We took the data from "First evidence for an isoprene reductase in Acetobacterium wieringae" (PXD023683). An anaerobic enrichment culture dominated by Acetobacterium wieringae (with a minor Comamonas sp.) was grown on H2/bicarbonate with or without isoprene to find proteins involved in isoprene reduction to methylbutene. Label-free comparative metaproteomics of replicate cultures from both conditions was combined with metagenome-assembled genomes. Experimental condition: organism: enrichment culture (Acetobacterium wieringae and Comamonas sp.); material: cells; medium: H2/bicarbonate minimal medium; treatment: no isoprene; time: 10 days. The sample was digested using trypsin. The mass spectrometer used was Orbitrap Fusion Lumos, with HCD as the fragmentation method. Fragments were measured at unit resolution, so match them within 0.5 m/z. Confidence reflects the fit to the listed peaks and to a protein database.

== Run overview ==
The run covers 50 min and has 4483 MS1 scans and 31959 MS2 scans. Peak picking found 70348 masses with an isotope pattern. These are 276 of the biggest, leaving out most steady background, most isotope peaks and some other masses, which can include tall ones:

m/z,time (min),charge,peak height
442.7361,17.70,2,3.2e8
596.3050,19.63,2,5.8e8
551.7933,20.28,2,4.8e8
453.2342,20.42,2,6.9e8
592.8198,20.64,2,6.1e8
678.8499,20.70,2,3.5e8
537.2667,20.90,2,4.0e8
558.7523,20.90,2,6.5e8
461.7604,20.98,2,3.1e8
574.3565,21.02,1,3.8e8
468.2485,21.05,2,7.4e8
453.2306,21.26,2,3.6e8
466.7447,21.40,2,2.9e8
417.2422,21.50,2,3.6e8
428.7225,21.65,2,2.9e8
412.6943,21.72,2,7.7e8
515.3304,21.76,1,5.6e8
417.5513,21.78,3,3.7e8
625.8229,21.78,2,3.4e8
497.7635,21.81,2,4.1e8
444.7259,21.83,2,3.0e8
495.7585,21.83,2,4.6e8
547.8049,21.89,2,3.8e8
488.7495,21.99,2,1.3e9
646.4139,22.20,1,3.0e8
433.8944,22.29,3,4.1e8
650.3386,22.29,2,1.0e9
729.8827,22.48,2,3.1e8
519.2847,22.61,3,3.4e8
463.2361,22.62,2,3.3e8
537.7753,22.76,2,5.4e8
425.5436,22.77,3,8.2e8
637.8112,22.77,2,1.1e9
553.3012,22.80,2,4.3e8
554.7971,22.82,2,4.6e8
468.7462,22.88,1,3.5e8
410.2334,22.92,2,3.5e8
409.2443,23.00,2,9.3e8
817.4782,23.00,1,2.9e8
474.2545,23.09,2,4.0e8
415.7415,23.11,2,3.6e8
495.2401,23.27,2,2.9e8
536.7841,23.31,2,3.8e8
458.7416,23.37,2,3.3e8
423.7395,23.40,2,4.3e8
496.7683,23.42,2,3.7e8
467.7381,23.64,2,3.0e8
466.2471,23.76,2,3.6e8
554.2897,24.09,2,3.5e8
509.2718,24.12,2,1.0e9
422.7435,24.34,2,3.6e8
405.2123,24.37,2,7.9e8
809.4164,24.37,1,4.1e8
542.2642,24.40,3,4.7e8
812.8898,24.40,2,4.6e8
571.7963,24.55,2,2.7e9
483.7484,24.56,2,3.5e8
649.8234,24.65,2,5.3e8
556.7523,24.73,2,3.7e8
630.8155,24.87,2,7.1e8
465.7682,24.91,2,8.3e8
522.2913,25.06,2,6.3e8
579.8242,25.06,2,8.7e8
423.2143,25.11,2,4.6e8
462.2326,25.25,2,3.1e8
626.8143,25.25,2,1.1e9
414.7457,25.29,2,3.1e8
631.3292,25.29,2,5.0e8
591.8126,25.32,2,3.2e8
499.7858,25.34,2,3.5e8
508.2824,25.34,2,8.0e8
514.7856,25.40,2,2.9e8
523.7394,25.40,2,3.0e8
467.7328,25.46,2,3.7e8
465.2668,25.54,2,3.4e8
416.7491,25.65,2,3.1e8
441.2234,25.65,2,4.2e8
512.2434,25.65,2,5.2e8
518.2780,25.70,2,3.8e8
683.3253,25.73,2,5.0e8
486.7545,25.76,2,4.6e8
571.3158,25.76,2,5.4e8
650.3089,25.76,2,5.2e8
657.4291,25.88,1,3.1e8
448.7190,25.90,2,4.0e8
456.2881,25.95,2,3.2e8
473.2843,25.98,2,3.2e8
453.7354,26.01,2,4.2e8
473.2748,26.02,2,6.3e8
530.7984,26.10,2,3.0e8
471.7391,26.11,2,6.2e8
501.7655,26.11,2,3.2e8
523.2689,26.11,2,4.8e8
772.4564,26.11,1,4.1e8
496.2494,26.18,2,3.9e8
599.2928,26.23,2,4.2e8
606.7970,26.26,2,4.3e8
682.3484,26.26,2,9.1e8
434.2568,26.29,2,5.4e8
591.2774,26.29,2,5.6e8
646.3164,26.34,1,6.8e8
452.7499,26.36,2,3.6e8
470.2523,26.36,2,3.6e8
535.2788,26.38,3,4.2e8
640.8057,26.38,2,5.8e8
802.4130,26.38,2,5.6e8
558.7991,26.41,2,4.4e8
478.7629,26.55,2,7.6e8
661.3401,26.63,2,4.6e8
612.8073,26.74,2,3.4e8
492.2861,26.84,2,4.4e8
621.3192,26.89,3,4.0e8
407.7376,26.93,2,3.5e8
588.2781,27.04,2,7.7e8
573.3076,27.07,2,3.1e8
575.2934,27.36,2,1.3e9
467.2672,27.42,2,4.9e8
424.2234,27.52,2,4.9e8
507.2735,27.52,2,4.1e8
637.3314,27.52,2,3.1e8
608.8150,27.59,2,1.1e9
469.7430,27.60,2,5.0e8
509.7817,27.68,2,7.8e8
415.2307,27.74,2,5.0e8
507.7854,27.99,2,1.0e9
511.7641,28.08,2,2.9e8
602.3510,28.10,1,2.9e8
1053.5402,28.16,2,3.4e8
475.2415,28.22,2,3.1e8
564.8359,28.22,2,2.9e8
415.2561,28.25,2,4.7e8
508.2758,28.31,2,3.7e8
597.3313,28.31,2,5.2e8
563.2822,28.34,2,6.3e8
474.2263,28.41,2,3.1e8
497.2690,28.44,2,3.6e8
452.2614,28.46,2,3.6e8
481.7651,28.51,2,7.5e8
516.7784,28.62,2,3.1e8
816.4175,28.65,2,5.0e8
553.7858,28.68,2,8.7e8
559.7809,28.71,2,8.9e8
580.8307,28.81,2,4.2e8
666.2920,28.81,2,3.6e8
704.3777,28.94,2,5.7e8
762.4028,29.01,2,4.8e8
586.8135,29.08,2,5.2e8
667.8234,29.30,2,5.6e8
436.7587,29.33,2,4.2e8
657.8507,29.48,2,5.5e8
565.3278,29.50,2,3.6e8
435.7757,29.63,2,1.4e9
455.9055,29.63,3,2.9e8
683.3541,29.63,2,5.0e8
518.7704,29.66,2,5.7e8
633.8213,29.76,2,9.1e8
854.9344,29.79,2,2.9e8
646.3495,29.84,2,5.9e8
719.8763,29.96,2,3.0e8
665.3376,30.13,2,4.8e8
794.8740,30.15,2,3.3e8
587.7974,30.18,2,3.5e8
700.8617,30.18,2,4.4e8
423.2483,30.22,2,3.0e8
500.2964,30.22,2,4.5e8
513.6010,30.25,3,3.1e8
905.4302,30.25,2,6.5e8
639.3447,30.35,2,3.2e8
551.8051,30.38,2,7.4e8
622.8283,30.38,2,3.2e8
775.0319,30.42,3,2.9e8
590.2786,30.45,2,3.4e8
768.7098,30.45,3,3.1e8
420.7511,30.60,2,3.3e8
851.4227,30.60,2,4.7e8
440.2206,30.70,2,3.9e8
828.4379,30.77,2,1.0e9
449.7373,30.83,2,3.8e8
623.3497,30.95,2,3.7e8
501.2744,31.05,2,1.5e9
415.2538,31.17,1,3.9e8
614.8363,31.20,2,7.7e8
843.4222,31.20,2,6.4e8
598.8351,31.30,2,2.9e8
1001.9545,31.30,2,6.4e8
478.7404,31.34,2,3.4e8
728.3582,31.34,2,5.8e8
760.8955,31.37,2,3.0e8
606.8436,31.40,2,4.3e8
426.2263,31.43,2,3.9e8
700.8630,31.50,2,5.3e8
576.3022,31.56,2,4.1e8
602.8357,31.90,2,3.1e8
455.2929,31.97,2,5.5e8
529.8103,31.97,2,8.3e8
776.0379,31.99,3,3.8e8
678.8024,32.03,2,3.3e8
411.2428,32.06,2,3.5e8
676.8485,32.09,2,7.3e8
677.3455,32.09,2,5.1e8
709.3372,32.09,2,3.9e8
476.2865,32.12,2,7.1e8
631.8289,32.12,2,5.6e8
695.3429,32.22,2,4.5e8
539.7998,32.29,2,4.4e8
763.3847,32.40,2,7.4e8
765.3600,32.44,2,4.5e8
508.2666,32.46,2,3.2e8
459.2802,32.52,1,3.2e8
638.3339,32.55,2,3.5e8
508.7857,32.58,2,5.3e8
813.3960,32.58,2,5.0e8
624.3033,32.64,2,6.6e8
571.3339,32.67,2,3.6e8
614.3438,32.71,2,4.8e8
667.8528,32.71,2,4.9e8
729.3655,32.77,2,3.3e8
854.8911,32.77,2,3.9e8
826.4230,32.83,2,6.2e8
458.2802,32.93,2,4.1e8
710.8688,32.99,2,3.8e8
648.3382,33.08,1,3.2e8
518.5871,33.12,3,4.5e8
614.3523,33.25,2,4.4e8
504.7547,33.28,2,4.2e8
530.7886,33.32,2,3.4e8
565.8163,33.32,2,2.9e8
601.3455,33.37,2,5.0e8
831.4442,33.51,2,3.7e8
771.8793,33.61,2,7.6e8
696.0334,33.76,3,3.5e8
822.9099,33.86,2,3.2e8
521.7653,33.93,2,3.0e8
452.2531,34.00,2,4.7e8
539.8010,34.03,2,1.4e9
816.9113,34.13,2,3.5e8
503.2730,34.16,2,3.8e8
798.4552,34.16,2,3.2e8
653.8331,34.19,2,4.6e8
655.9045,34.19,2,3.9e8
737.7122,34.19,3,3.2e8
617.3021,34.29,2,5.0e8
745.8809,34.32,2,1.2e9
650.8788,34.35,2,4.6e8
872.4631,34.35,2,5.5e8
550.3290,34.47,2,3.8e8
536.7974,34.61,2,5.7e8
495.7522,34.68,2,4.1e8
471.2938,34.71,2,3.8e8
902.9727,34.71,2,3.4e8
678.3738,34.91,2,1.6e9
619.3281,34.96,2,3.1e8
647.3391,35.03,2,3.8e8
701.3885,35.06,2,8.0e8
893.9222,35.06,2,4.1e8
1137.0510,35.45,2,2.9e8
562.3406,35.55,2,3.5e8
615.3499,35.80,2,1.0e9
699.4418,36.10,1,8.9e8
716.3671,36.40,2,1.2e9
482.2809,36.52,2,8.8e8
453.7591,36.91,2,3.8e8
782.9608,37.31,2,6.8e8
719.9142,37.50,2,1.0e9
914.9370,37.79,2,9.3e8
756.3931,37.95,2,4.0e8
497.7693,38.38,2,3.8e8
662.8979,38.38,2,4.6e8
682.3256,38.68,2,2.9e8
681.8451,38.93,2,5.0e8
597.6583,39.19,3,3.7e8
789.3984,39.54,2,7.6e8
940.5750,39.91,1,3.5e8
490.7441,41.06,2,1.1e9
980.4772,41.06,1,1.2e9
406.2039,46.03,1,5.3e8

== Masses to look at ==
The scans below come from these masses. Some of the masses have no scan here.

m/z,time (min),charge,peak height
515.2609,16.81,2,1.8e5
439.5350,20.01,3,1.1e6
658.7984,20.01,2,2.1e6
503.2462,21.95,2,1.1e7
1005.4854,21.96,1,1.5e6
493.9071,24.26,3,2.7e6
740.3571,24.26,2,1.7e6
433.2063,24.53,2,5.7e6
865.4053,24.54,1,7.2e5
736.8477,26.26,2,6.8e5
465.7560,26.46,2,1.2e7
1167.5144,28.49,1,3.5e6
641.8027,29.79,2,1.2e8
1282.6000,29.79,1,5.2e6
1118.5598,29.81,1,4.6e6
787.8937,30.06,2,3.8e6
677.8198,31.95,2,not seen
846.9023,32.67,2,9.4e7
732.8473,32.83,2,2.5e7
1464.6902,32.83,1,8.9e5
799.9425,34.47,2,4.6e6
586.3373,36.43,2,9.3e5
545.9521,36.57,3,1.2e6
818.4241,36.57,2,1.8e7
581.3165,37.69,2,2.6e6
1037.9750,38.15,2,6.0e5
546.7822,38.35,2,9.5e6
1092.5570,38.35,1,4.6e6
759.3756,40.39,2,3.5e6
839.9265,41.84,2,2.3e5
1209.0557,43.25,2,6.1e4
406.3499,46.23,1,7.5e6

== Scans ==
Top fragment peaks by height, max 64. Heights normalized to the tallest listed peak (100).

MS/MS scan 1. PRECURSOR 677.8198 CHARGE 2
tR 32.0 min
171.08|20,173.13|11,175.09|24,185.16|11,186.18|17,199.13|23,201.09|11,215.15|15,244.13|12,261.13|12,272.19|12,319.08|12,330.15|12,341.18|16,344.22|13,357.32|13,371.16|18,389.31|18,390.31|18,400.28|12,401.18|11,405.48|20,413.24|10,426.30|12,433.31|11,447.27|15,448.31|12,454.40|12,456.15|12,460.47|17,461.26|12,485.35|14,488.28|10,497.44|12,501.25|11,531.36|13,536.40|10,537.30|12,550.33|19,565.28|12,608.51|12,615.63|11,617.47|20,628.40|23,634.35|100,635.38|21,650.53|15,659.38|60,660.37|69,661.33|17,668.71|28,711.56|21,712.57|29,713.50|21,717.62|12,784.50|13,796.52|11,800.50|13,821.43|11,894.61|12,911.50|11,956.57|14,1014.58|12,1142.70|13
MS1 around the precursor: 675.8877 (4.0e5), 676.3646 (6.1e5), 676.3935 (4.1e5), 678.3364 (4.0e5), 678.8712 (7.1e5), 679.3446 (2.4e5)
Likeliest peptide: none found

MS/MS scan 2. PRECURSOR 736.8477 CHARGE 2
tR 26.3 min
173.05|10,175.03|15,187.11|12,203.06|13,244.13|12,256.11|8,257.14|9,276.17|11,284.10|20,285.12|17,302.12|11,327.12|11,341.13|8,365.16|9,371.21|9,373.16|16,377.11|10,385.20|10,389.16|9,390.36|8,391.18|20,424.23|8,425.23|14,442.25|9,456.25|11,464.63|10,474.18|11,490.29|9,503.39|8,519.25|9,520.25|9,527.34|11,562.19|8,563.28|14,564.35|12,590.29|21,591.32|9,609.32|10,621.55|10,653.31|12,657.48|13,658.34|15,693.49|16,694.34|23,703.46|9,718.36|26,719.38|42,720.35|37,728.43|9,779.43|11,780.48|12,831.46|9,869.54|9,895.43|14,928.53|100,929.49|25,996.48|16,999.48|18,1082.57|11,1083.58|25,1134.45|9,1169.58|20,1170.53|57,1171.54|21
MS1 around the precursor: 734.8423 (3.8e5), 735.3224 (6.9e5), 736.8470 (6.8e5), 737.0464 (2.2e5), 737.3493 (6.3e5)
Likeliest peptide: DGETAAPGALAQDEK
Assignment confidence: 98%
Identified fragments: 173.05 = b2; 276.17 = y2; 284.10 = b3-H2O; 302.12 = b3; 373.16 = y3-H2O; 385.20 = b4-H2O; 391.18 = y3; 474.18 = b5; 519.25 = y4; 590.29 = y5; 591.32 = y5 isotope; 703.46 = y6; 831.46 = y8; 928.53 = y9; 929.49 = y9 isotope; 999.48 = y10; 1082.57 = b12; 1169.58 = a13

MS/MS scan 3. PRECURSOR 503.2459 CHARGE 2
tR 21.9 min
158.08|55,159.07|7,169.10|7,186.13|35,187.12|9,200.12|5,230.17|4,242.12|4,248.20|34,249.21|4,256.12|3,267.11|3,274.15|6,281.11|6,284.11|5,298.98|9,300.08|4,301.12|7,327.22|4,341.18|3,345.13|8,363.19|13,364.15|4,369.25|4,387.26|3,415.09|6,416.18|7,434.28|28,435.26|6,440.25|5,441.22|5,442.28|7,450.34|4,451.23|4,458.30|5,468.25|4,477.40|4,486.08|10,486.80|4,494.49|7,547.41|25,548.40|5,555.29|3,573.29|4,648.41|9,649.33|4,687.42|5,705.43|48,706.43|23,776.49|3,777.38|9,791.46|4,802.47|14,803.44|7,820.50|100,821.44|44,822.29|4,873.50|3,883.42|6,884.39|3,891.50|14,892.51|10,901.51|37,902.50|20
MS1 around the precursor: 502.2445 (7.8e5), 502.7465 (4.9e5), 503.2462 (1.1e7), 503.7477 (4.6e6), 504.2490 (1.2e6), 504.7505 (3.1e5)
Likeliest peptide: NADGTIADTK
Assignment confidence: 99%
Identified fragments: 158.08 = a2; 169.10 = b2-NH3; 186.13 = b2; 230.17 = y2-H2O; 248.20 = y2; 284.11 = b3-NH3; 301.12 = b3; 341.18 = b4-NH3; 363.19 = y3; 364.15 = y3 isotope; 434.28 = y4; 435.26 = y4 isotope; 441.22 = b5-H2O; 442.28 = b5-NH3; 547.41 = y5; 548.40 = y5 isotope; 555.29 = b6-NH3; 648.41 = y6; 649.33 = y6 isotope; 687.42 = y7-H2O; 705.43 = y7; 706.43 = y7 isotope; 802.47 = y8-H2O; 820.50 = y8; 821.44 = y8 isotope; 873.50 = y9-H2O; 891.50 = y9; 892.51 = y9 isotope

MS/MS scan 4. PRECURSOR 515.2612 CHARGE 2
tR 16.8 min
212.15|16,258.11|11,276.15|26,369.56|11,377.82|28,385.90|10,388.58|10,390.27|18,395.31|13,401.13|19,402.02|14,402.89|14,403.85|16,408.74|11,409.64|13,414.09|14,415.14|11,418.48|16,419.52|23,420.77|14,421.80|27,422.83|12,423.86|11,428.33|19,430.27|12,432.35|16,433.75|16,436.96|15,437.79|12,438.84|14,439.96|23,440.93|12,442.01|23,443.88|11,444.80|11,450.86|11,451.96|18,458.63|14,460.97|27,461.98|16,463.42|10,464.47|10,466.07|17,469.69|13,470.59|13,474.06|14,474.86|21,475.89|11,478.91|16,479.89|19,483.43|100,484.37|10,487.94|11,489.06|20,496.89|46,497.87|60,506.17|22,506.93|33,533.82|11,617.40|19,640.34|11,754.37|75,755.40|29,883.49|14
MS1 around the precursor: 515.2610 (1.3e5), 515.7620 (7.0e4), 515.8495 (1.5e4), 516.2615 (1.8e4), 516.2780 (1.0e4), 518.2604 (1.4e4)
Likeliest peptide: M[+15.9949]KHQVNEK
Assignment confidence: 99%
Identified fragments: 258.11 = b2-H2O or y2-H2O; 276.15 = b2 or y2; 377.82 = y6^2 or b6^2; 390.27 = y3; 506.17 = precursor-H2O^2; 617.40 = y5; 640.34 = b5; 754.37 = y6; 755.40 = y6 isotope; 883.49 = b7

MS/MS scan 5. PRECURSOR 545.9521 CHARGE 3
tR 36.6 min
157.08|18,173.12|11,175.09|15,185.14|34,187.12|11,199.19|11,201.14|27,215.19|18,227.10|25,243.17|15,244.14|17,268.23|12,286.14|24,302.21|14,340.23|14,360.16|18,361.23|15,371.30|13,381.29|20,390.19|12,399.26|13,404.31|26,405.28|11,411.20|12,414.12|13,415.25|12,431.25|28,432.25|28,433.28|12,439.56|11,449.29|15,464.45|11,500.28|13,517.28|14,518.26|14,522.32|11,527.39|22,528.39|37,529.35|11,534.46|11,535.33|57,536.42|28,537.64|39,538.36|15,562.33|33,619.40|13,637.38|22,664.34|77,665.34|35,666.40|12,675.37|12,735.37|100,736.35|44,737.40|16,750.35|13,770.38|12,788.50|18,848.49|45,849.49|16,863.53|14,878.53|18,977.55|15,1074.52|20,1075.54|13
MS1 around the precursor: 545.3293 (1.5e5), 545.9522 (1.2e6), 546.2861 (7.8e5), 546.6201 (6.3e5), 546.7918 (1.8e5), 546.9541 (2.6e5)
Likeliest peptide: LAITYPEIAEMQTR
Assignment confidence: 99%
Identified fragments: 157.08 = a2 or y1-H2O; 175.09 = y1; 185.14 = b2; 268.23 = y4^2; 371.30 = a4; 381.29 = b4-H2O; 399.26 = b4; 404.31 = y3; 517.28 = y4-H2O; 518.26 = y4-NH3; 535.33 = y4; 537.64 = y9^2; 562.33 = b5; 619.40 = y10^2; 664.34 = y5; 665.34 = y5 isotope; 735.37 = y6; 736.35 = y6 isotope; 788.50 = b7; 848.49 = y7; 849.49 = y7 isotope; 977.55 = y8; 1074.52 = y9; 1075.54 = y9 isotope

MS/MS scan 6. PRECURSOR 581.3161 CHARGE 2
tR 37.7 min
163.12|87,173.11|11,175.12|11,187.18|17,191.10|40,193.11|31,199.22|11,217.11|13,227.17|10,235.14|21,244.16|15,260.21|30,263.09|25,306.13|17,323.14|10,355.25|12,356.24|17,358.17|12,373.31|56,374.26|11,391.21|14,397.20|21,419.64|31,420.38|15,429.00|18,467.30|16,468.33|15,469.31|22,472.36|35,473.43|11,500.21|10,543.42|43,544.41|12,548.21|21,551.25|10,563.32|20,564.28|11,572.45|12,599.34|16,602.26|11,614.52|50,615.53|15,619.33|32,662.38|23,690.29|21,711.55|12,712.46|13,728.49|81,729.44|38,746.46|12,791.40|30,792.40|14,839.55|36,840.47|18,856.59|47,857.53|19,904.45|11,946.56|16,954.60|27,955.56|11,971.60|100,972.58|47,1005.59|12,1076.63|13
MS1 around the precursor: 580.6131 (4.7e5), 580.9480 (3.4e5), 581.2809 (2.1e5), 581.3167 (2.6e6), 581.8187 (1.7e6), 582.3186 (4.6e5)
Likeliest peptide: [+43.0058]-FDQNAAVLIK
Assignment confidence: 85%
Identified fragments: 163.12 = a1; 191.10 = b1; 260.21 = y2; 306.13 = b2; 355.25 = y3-H2O; 356.24 = y3-NH3; 373.31 = y3; 374.26 = y3 isotope; 429.00 = y8^2; 472.36 = y4; 473.43 = y4 isotope; 543.42 = y5; 544.41 = y5 isotope; 548.21 = b4; 572.45 = precursor-H2O^2; 602.26 = b5-NH3; 614.52 = y6; 615.53 = y6 isotope; 619.33 = b5; 690.29 = b6; 728.49 = y7; 729.44 = y7 isotope; 839.55 = y8-NH3; 840.47 = y8-NH3 isotope; 856.59 = y8; 857.53 = y8 isotope; 971.60 = y9; 972.58 = y9 isotope

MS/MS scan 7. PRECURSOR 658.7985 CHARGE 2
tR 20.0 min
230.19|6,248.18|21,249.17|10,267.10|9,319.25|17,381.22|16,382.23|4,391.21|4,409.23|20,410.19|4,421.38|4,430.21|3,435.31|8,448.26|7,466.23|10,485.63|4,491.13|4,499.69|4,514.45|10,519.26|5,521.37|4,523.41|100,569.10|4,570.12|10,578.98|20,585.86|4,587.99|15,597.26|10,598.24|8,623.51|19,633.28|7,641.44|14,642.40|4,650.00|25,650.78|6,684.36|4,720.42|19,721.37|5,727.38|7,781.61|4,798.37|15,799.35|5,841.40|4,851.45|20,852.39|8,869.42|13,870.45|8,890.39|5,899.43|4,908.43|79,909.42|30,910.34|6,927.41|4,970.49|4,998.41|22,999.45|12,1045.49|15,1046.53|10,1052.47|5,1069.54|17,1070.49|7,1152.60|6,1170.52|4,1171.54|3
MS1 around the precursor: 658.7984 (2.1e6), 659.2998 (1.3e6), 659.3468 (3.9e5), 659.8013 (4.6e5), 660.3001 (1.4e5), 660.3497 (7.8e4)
Likeliest peptide: AAEHGMSNAEATK
Assignment confidence: 99%
Identified fragments: 230.19 = y2-H2O; 248.18 = y2; 319.25 = y3; 381.22 = a4; 391.21 = b4-H2O; 409.23 = b4; 410.19 = b4 isotope; 430.21 = y4-H2O; 466.23 = b5; 514.45 = y10-H2O^2; 519.26 = y5; 523.41 = y10^2; 578.98 = y11-H2O^2; 587.99 = y11^2; 597.26 = b6; 623.51 = y12^2; 633.28 = y6; 650.00 = precursor-H2O^2; 684.36 = b7; 720.42 = y7; 721.37 = y7 isotope; 798.37 = b8; 799.35 = b8 isotope; 841.40 = a9; 851.45 = y8; 869.42 = b9; 870.45 = b9 isotope; 890.39 = y9-H2O; 908.43 = y9; 909.42 = y9 isotope; 970.49 = a10; 998.41 = b10; 999.45 = b10 isotope; 1045.49 = y10; 1046.53 = y10 isotope; 1052.47 = b11-NH3; 1069.54 = b11; 1070.49 = b11 isotope; 1152.60 = b12-H2O; 1170.52 = b12; 1171.54 = b12 isotope

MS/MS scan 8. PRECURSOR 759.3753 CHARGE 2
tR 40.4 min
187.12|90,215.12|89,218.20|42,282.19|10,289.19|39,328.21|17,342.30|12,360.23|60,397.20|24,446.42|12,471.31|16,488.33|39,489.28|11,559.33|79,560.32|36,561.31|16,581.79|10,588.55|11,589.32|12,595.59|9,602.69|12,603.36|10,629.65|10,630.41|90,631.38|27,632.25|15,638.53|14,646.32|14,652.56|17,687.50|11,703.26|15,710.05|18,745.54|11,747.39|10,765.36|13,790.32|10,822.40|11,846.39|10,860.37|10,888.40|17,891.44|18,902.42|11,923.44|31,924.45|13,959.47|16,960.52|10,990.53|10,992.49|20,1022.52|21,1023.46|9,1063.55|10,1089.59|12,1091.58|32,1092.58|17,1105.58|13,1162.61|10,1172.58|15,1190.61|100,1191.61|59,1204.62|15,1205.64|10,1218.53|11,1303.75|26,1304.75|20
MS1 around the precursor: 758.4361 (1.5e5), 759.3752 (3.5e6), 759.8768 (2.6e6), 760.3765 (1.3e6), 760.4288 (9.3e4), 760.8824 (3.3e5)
Likeliest peptide: unassigned

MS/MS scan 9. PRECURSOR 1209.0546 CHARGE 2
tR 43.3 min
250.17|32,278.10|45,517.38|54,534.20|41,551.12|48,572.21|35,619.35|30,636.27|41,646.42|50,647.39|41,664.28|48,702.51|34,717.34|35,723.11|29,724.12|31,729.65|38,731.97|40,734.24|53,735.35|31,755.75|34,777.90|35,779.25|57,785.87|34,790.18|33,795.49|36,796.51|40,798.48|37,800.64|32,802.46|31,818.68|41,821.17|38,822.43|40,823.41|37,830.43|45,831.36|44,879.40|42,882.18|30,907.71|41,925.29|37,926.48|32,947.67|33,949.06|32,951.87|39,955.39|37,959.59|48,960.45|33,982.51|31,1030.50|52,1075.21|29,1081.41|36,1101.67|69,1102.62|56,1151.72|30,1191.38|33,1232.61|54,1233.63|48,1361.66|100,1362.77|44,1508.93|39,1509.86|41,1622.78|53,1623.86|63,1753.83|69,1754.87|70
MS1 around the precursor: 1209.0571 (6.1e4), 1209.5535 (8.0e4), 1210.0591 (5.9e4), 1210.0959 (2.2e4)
Likeliest peptide: NYTGDIMNFEMAAELAEAEGIK
Assignment confidence: 99%
Identified fragments: 250.17 = a2; 278.10 = b2; 517.38 = y5; 534.20 = b5-NH3; 551.12 = b5; 646.42 = y6; 664.28 = b6; 717.34 = y7; 830.43 = y8; 959.59 = y9; 960.45 = y9 isotope; 1030.50 = y10; 1101.67 = y11; 1102.62 = y11 isotope; 1232.61 = y12; 1233.63 = y12 isotope; 1361.66 = y13; 1362.77 = y13 isotope; 1508.93 = y14; 1509.86 = y14 isotope; 1622.78 = y15; 1623.86 = y15 isotope; 1753.83 = y16; 1754.87 = y16 isotope

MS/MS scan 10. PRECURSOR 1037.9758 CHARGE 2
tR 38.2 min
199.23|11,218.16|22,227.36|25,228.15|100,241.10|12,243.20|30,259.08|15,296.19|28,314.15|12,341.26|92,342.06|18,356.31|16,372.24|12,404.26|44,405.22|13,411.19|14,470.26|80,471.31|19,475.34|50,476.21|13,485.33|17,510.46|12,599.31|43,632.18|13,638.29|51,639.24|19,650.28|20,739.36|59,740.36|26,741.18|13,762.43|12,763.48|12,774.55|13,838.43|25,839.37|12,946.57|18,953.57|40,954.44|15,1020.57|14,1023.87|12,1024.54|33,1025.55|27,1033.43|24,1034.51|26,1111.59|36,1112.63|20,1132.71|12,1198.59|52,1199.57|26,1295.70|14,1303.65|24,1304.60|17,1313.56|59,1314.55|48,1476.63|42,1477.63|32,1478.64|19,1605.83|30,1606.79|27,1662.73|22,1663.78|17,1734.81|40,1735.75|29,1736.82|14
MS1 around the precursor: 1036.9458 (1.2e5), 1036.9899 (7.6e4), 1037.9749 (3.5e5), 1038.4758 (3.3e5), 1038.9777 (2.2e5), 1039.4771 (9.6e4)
Likeliest peptide: [+43.0058]-ALIEEYDSSADVTYAGEAK
Assignment confidence: 80%
Identified fragments: 218.16 = y2; 228.15 = b2; 341.26 = b3; 404.26 = y4; 405.22 = y4 isotope; 470.26 = b4; 471.31 = b4 isotope; 475.34 = y5; 476.21 = y5 isotope; 599.31 = b5; 638.29 = y6; 639.24 = y6 isotope; 739.36 = y7; 740.36 = y7 isotope; 762.43 = b6; 838.43 = y8; 839.37 = y8 isotope; 946.57 = b8-H2O; 953.57 = y9; 954.44 = y9 isotope; 1024.54 = y10; 1025.55 = y10 isotope; 1033.43 = b9-H2O; 1111.59 = y11; 1112.63 = y11 isotope; 1198.59 = y12; 1199.57 = y12 isotope; 1295.70 = y13-H2O; 1313.56 = y13; 1314.55 = y13 isotope; 1476.63 = y14; 1477.63 = y14 isotope; 1605.83 = y15; 1606.79 = y15 isotope; 1734.81 = y16; 1735.75 = y16 isotope

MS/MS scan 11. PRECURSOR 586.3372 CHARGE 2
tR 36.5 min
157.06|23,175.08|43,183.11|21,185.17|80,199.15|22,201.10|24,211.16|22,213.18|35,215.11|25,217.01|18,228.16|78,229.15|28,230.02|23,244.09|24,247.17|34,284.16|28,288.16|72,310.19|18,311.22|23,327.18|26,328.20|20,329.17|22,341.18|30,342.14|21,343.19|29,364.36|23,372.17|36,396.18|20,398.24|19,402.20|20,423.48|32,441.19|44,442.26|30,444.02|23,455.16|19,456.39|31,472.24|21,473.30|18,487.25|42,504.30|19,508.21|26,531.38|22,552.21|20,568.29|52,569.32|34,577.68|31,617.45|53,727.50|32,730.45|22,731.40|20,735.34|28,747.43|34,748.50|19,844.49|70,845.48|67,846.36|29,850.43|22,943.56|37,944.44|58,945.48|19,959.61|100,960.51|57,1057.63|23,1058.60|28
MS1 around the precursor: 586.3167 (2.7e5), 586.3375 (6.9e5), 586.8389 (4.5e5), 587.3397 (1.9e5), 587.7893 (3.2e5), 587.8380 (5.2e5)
Likeliest peptide: IVNDILSEIR
Assignment confidence: 99%
Identified fragments: 157.06 = y1-H2O; 175.08 = y1; 185.17 = a2; 213.18 = b2; 288.16 = y2; 310.19 = b3-NH3; 327.18 = b3; 423.48 = y7^2; 504.30 = y4; 577.68 = precursor-H2O^2; 617.45 = y5; 730.45 = y6; 845.48 = y7; 846.36 = y7 isotope; 959.61 = y8; 960.51 = y8 isotope; 1058.60 = y9

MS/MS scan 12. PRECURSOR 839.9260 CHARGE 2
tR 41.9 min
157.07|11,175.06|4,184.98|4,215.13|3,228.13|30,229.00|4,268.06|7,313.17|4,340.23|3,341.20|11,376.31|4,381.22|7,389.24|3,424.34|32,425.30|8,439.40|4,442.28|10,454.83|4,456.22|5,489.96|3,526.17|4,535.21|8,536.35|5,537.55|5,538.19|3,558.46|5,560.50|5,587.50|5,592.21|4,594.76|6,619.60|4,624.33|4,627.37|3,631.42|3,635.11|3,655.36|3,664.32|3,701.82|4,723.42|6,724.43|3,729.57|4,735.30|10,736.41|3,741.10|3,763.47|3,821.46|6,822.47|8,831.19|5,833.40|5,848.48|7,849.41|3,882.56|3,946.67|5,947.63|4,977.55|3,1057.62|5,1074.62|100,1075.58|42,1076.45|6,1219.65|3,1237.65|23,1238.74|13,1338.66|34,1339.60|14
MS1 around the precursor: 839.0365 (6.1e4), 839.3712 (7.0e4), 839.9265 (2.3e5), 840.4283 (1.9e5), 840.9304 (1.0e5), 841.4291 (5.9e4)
Compared with scan 5, the neutral mass is about 43.00 Da heavier. The peaks in common include that scan's y1, y4, y5, y6, y7, y8 and y9. Shifted by that mass: that scan's b2 to 228.13, b4 to 442.28.
Likeliest peptide: [+43.0058]-LAITYPEIAEMQTR
Assignment confidence: 85%
Identified fragments: 157.07 = b1; 175.06 = y1; 228.13 = b2; 313.17 = a3; 341.20 = b3; 424.34 = b4-H2O; 425.30 = b4-H2O isotope; 442.28 = b4; 535.21 = y4; 664.32 = y5; 735.30 = y6; 736.41 = y6 isotope; 848.48 = y7; 849.41 = y7 isotope; 977.55 = y8; 1074.62 = y9; 1075.58 = y9 isotope; 1219.65 = y10-H2O; 1237.65 = y10; 1238.74 = y10 isotope; 1338.66 = y11; 1339.60 = y11 isotope

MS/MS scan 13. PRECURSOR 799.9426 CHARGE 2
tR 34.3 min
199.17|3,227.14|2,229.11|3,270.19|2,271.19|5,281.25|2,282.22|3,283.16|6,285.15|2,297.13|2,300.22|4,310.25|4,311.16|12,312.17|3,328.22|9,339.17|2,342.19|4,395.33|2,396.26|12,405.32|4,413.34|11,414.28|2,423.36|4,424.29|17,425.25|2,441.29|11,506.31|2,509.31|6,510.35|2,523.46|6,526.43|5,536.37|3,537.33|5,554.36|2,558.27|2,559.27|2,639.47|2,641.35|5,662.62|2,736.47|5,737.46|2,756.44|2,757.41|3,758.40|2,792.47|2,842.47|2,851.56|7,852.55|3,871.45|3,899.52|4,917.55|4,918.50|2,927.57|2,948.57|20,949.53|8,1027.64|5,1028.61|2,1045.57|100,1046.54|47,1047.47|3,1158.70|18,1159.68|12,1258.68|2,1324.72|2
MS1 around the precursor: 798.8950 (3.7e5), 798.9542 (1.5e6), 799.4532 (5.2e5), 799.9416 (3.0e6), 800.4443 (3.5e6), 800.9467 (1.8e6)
Likeliest peptide: IGNGVIPPPITTEYK
Assignment confidence: 99%
Identified fragments: 310.25 = y2; 342.19 = b4; 413.34 = a5; 423.36 = b5-H2O; 424.29 = b5-NH3; 425.25 = b5-NH3 isotope; 441.29 = b5; 526.43 = a6; 536.37 = b6-H2O; 537.33 = b6-NH3; 554.36 = b6; 641.35 = y5; 736.47 = y6-H2O; 851.56 = y7; 852.55 = y7 isotope; 948.57 = y8; 949.53 = y8 isotope; 1027.64 = y9-H2O; 1045.57 = y9; 1046.54 = y9 isotope; 1158.70 = y10; 1159.68 = y10 isotope

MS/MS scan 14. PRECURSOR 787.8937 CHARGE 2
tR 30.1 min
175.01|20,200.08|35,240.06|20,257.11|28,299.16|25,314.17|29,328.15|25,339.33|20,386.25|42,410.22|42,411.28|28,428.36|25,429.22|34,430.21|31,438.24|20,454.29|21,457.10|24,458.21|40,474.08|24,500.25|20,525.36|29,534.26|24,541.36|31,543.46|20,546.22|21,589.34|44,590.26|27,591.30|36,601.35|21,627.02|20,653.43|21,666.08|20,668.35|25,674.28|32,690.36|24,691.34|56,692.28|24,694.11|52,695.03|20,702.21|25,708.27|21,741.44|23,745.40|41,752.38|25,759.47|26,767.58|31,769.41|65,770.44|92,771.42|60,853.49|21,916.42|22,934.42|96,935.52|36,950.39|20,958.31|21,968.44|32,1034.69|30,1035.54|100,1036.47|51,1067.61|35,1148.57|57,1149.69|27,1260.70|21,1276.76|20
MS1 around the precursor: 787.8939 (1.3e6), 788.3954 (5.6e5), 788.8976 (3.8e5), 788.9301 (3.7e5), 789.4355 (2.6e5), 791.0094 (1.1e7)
Likeliest peptide: VAQQLTGWTNEEAK
Assignment confidence: 90%
Identified fragments: 200.08 = y2-H2O; 299.16 = b3; 410.22 = b4-NH3; 691.34 = y6; 692.28 = y6 isotope; 916.42 = y8-H2O; 934.42 = y8; 935.52 = y8 isotope; 1035.54 = y9; 1036.47 = y9 isotope; 1148.57 = y10; 1149.69 = y10 isotope; 1276.76 = y11

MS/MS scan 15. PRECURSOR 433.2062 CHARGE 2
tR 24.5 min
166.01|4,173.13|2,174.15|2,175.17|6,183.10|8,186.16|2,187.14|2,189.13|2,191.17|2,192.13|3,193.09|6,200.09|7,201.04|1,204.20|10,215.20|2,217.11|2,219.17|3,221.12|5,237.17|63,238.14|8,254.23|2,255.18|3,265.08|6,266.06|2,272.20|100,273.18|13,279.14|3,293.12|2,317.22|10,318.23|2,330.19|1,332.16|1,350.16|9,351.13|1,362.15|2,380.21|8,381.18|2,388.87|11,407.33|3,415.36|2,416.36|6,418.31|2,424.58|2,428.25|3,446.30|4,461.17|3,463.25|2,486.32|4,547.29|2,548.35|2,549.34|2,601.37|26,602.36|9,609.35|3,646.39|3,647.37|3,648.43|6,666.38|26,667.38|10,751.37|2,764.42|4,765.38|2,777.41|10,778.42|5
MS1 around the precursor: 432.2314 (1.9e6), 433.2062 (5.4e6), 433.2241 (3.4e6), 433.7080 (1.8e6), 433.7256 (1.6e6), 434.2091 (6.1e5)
Likeliest peptide: TYDVDPR
Assignment confidence: 95%
Identified fragments: 175.17 = y1; 237.17 = a2; 255.18 = y2-NH3; 265.08 = b2; 272.20 = y2; 380.21 = b3; 381.18 = b3 isotope; 461.17 = b4-H2O; 486.32 = y4; 601.37 = y5; 602.36 = y5 isotope; 764.42 = y6; 765.38 = y6 isotope

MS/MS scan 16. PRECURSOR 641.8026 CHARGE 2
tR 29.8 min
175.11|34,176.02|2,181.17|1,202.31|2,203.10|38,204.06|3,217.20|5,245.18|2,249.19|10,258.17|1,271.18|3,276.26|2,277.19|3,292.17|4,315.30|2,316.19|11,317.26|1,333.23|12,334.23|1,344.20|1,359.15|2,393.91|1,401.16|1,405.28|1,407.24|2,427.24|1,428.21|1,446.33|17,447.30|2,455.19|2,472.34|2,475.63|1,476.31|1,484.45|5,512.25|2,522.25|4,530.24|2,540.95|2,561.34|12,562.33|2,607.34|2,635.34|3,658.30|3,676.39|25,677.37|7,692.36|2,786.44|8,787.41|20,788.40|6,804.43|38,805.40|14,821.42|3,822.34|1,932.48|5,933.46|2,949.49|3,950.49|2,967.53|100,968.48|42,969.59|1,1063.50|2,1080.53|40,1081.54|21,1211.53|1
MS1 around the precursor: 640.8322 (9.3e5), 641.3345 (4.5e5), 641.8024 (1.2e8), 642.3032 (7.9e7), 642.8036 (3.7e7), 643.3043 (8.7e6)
Likeliest peptide: AMIYQDDLGEK
Assignment confidence: 99%
Identified fragments: 175.11 = a2; 203.10 = b2; 316.19 = b3; 333.23 = y3; 446.33 = y4; 447.30 = y4 isotope; 484.45 = y8^2; 561.34 = y5; 562.33 = y5 isotope; 607.34 = b5; 658.30 = y6-H2O; 676.39 = y6; 677.37 = y6 isotope; 786.44 = y7-H2O; 787.41 = y7-NH3; 788.40 = y7-NH3 isotope; 804.43 = y7; 805.40 = y7 isotope; 932.48 = b8-H2O; 949.49 = y8-H2O; 967.53 = y8; 968.48 = y8 isotope; 1080.53 = y9; 1081.54 = y9 isotope

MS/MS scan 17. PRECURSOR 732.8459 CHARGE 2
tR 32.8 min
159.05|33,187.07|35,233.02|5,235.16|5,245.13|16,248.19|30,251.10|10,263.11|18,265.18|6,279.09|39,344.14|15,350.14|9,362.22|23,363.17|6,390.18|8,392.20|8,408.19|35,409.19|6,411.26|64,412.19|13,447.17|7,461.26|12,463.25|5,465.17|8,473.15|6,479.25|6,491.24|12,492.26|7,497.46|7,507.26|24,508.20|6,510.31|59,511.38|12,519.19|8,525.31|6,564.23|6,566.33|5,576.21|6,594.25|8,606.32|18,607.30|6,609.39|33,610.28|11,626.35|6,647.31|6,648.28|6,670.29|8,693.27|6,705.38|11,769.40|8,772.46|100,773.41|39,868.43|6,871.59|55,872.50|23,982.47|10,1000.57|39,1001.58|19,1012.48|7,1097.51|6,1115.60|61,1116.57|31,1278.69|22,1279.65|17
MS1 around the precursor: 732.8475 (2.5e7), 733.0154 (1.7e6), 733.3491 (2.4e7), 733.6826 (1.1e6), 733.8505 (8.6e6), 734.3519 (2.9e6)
Likeliest peptide: GEYDEVYVVYTK
Assignment confidence: 99%
Identified fragments: 159.05 = a2; 187.07 = b2; 248.19 = y2; 350.14 = b3; 411.26 = y3; 412.19 = y3 isotope; 447.17 = b4-H2O; 465.17 = b4; 510.31 = y4; 511.38 = y4 isotope; 566.33 = a5; 576.21 = b5-H2O; 594.25 = b5; 609.39 = y5; 610.28 = y5 isotope; 693.27 = b6; 772.46 = y6; 773.41 = y6 isotope; 871.59 = y7; 872.50 = y7 isotope; 982.47 = y8-H2O; 1000.57 = y8; 1001.58 = y8 isotope; 1097.51 = y9-H2O; 1115.60 = y9; 1116.57 = y9 isotope; 1278.69 = y10; 1279.65 = y10 isotope

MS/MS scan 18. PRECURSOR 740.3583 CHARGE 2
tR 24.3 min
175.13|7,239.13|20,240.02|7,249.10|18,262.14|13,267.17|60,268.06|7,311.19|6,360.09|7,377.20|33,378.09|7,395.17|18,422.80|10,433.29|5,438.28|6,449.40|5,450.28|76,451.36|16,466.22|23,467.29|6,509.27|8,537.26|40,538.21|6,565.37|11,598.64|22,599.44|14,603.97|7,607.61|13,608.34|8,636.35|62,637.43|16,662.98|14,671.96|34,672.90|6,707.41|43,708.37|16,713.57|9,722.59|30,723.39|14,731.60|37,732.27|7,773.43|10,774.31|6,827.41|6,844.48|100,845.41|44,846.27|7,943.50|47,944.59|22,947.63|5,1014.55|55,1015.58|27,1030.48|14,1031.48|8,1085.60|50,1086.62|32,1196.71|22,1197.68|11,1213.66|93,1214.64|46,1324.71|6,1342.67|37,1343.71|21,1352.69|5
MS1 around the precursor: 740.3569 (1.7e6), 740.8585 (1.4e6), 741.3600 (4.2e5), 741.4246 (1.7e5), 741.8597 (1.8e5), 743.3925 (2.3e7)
Likeliest peptide: HEQAAVHAADGFAR
Assignment confidence: 99%
Identified fragments: 175.13 = y1; 239.13 = a2; 249.10 = b2-H2O; 267.17 = b2; 377.20 = b3-H2O; 395.17 = b3; 422.80 = y8^2 or b8^2; 433.29 = y4-NH3; 438.28 = a4; 450.28 = y4; 451.36 = y4 isotope; 466.22 = b4; 467.29 = b4 isotope; 509.27 = a5; 537.26 = b5; 538.21 = b5 isotope; 565.37 = y5; 607.61 = y12^2; 608.34 = a6; 636.35 = y6 or b6; 662.98 = y13-H2O^2; 671.96 = y13^2; 707.41 = y7; 708.37 = y7 isotope; 731.60 = precursor-H2O^2; 773.43 = b7; 774.31 = b7 isotope; 844.48 = y8; 845.41 = y8 isotope; 943.50 = y9; 944.59 = y9 isotope; 1014.55 = y10; 1015.58 = y10 isotope; 1030.48 = b10; 1031.48 = b10 isotope; 1085.60 = y11; 1086.62 = y11 isotope; 1196.71 = y12-NH3; 1197.68 = y12-NH3 isotope; 1213.66 = y12; 1214.64 = y12 isotope; 1324.71 = y13-H2O; 1342.67 = y13; 1343.71 = y13 isotope

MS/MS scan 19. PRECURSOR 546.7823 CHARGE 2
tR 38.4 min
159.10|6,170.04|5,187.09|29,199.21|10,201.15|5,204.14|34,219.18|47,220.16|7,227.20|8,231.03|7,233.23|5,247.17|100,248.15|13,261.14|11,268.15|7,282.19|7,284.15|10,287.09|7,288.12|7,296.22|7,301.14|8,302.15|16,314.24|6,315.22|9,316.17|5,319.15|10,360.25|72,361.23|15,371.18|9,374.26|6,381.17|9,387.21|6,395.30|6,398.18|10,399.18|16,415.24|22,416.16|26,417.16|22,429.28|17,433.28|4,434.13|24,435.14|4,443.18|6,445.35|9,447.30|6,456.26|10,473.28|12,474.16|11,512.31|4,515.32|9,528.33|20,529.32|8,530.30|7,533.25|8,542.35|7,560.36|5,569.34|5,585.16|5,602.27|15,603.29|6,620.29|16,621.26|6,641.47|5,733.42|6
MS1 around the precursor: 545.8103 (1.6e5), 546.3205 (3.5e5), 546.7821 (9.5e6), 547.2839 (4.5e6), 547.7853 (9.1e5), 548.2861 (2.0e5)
Likeliest peptide: VFLISVDDGQ
Assignment confidence: 99%
Identified fragments: 187.09 = y2-NH3; 204.14 = y2; 219.18 = a2; 247.17 = b2; 301.14 = y3-H2O; 302.15 = y3-NH3; 319.15 = y3; 360.25 = b3; 361.23 = b3 isotope; 416.16 = y4-H2O; 434.13 = y4; 435.14 = y4 isotope; 445.35 = a4; 473.28 = b4; 533.25 = y5; 542.35 = b5-H2O; 560.36 = b5; 602.27 = y6-H2O; 620.29 = y6; 621.26 = y6 isotope; 641.47 = b6-H2O; 733.42 = y7

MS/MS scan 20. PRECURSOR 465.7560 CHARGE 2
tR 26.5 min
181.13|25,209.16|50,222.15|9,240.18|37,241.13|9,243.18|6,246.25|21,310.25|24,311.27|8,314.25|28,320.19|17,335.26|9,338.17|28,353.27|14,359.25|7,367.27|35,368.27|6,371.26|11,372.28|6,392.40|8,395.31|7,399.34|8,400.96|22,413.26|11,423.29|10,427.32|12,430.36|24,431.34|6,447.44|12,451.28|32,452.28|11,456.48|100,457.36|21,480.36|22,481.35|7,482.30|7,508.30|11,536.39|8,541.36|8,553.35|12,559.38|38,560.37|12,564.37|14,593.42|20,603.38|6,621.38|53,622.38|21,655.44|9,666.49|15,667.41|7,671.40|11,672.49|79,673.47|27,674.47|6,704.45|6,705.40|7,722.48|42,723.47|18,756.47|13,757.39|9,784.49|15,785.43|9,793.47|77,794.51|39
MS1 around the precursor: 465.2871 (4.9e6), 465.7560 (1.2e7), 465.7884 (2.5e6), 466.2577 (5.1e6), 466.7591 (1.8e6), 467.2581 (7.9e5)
Likeliest peptide: HAEILGYK
Assignment confidence: 99%
Identified fragments: 181.13 = a2; 209.16 = b2; 310.25 = y2 or a3; 320.19 = b3-H2O; 338.17 = b3; 367.27 = y3; 368.27 = y3 isotope; 423.29 = a4; 451.28 = b4; 452.28 = b4 isotope; 456.48 = precursor-H2O^2; 480.36 = y4; 481.35 = y4 isotope; 536.39 = a5; 564.37 = b5; 593.42 = y5; 603.38 = b6-H2O; 621.38 = b6; 622.38 = b6 isotope; 704.45 = y6-H2O; 705.40 = y6-NH3; 722.48 = y6; 723.47 = y6 isotope; 756.47 = a7; 784.49 = b7; 785.43 = b7 isotope; 793.47 = y7; 794.51 = y7 isotope

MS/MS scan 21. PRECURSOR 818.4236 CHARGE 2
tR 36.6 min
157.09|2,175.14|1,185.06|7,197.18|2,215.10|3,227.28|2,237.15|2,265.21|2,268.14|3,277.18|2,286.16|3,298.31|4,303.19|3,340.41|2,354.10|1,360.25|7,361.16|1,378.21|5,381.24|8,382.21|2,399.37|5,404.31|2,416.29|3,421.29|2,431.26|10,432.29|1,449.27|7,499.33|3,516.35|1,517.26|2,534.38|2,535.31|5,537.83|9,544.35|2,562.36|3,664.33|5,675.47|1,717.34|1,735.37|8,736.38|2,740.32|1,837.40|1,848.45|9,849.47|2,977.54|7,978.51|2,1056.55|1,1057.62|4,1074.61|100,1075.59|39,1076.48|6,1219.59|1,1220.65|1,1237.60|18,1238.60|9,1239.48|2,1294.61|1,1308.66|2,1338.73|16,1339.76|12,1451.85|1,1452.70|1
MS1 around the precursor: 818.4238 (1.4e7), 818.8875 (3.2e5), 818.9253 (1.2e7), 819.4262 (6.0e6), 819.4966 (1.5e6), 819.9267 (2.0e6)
Same neutral mass as scan 5, at another charge and at about the same time. The peaks in common include scan 5's y3, y4, y5, y6, y7, y8, y9 and y9^2.
Likeliest peptide: LAITYPEIAEMQTR
Assignment confidence: 98%
Identified fragments: 175.14 = y1; 185.06 = b2; 298.31 = b3; 381.24 = b4-H2O; 382.21 = b4-H2O isotope; 399.37 = b4; 404.31 = y3; 535.31 = y4; 537.83 = y9^2; 544.35 = b5-H2O; 562.36 = b5; 664.33 = y5; 735.37 = y6; 736.38 = y6 isotope; 848.45 = y7; 849.47 = y7 isotope; 977.54 = y8; 978.51 = y8 isotope; 1057.62 = y9-NH3; 1074.61 = y9; 1075.59 = y9 isotope; 1237.60 = y10; 1238.60 = y10 isotope; 1338.73 = y11; 1339.76 = y11 isotope

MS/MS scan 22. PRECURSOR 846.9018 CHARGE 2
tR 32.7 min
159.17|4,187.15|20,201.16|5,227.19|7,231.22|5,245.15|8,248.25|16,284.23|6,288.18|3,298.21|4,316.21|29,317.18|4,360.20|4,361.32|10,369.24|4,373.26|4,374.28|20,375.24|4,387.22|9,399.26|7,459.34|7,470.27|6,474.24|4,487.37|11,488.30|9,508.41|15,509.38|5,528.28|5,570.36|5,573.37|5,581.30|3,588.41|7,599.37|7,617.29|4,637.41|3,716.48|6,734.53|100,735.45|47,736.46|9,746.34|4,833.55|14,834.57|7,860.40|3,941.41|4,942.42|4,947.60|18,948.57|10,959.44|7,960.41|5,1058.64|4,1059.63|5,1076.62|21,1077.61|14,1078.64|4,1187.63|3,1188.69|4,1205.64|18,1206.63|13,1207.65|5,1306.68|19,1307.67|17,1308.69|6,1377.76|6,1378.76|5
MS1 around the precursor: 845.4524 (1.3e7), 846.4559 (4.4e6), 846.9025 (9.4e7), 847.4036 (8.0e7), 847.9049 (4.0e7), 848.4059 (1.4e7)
Likeliest peptide: ADEATEENVPEFITK
Assignment confidence: 99%
Identified fragments: 159.17 = a2; 187.15 = b2; 231.22 = y2-NH3; 248.25 = y2; 288.18 = a3; 298.21 = b3-H2O; 316.21 = b3; 361.32 = y3; 369.24 = b4-H2O; 387.22 = b4; 470.27 = b5-H2O; 488.30 = b5; 508.41 = y4; 509.38 = y4 isotope; 599.37 = b6-H2O; 617.29 = b6; 637.41 = y5; 716.48 = y6-H2O; 734.53 = y6; 735.45 = y6 isotope; 746.34 = b7; 833.55 = y7; 834.57 = y7 isotope; 860.40 = b8; 941.41 = b9-H2O; 947.60 = y8; 948.57 = y8 isotope; 959.44 = b9; 960.41 = b9 isotope; 1058.64 = y9-H2O; 1059.63 = y9-NH3; 1076.62 = y9; 1077.61 = y9 isotope; 1187.63 = y10-H2O; 1188.69 = y10-NH3; 1205.64 = y10; 1206.63 = y10 isotope; 1306.68 = y11; 1307.67 = y11 isotope; 1377.76 = y12; 1378.76 = y12 isotope

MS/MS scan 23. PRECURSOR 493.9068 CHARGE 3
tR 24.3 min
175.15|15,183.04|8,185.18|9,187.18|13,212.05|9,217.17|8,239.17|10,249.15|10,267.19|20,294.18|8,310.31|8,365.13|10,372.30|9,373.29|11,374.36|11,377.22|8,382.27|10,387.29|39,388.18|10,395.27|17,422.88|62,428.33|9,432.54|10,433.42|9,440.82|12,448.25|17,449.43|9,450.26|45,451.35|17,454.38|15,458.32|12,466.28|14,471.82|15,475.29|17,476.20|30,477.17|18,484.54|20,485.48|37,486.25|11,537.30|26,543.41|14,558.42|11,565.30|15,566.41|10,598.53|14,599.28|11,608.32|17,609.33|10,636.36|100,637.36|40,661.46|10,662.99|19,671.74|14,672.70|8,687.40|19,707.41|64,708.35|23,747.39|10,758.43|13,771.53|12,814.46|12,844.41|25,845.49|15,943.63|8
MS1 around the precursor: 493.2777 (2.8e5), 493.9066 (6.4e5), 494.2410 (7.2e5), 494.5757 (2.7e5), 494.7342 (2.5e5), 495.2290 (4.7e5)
The same neutral mass as scan 18, in a different charge state and at about the same time. Shared peaks include scan 18's b2, b3, b4, b5, y1, y4, y5 and y7.
Likeliest peptide: HEQAAVHAADGFAR
Assignment confidence: 99%
Identified fragments: 175.15 = y1; 239.17 = a2; 249.15 = b2-H2O; 267.19 = b2; 377.22 = b3-H2O; 387.29 = b7^2; 395.27 = b3; 422.88 = y8^2 or b8^2; 450.26 = y4; 451.35 = y4 isotope; 458.32 = b9^2; 466.28 = b4; 537.30 = b5; 543.41 = y11^2; 565.30 = y5; 608.32 = a6; 636.36 = y6 or b6; 707.41 = y7; 708.35 = y7 isotope; 844.41 = y8 or b8

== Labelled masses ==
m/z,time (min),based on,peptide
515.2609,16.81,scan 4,M[+15.9949]KHQVNEK
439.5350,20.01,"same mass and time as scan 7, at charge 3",AAEHGMSNAEATK
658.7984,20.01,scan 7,AAEHGMSNAEATK
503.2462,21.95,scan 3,NADGTIADTK
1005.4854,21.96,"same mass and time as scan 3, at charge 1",NADGTIADTK
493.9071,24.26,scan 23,HEQAAVHAADGFAR
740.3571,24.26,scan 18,HEQAAVHAADGFAR
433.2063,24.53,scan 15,TYDVDPR
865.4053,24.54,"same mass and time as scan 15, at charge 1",TYDVDPR
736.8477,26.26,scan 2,DGETAAPGALAQDEK
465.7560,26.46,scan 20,HAEILGYK
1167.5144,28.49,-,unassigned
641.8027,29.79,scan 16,AMIYQDDLGEK
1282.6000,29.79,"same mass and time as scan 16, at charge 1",AMIYQDDLGEK
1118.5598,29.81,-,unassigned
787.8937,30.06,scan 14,VAQQLTGWTNEEAK
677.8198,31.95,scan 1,unassigned
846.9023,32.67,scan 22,ADEATEENVPEFITK
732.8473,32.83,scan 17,GEYDEVYVVYTK
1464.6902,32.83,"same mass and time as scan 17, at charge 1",GEYDEVYVVYTK
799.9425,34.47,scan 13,IGNGVIPPPITTEYK
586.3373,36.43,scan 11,IVNDILSEIR
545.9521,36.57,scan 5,LAITYPEIAEMQTR
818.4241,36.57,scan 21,LAITYPEIAEMQTR
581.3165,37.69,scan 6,[+43.0058]-FDQNAAVLIK
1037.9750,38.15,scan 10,[+43.0058]-ALIEEYDSSADVTYAGEAK (uncertain)
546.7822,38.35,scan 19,VFLISVDDGQ
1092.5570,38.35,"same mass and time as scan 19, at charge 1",VFLISVDDGQ
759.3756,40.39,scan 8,unassigned
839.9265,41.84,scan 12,[+43.0058]-LAITYPEIAEMQTR
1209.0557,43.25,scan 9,NYTGDIMNFEMAAELAEAEGIK
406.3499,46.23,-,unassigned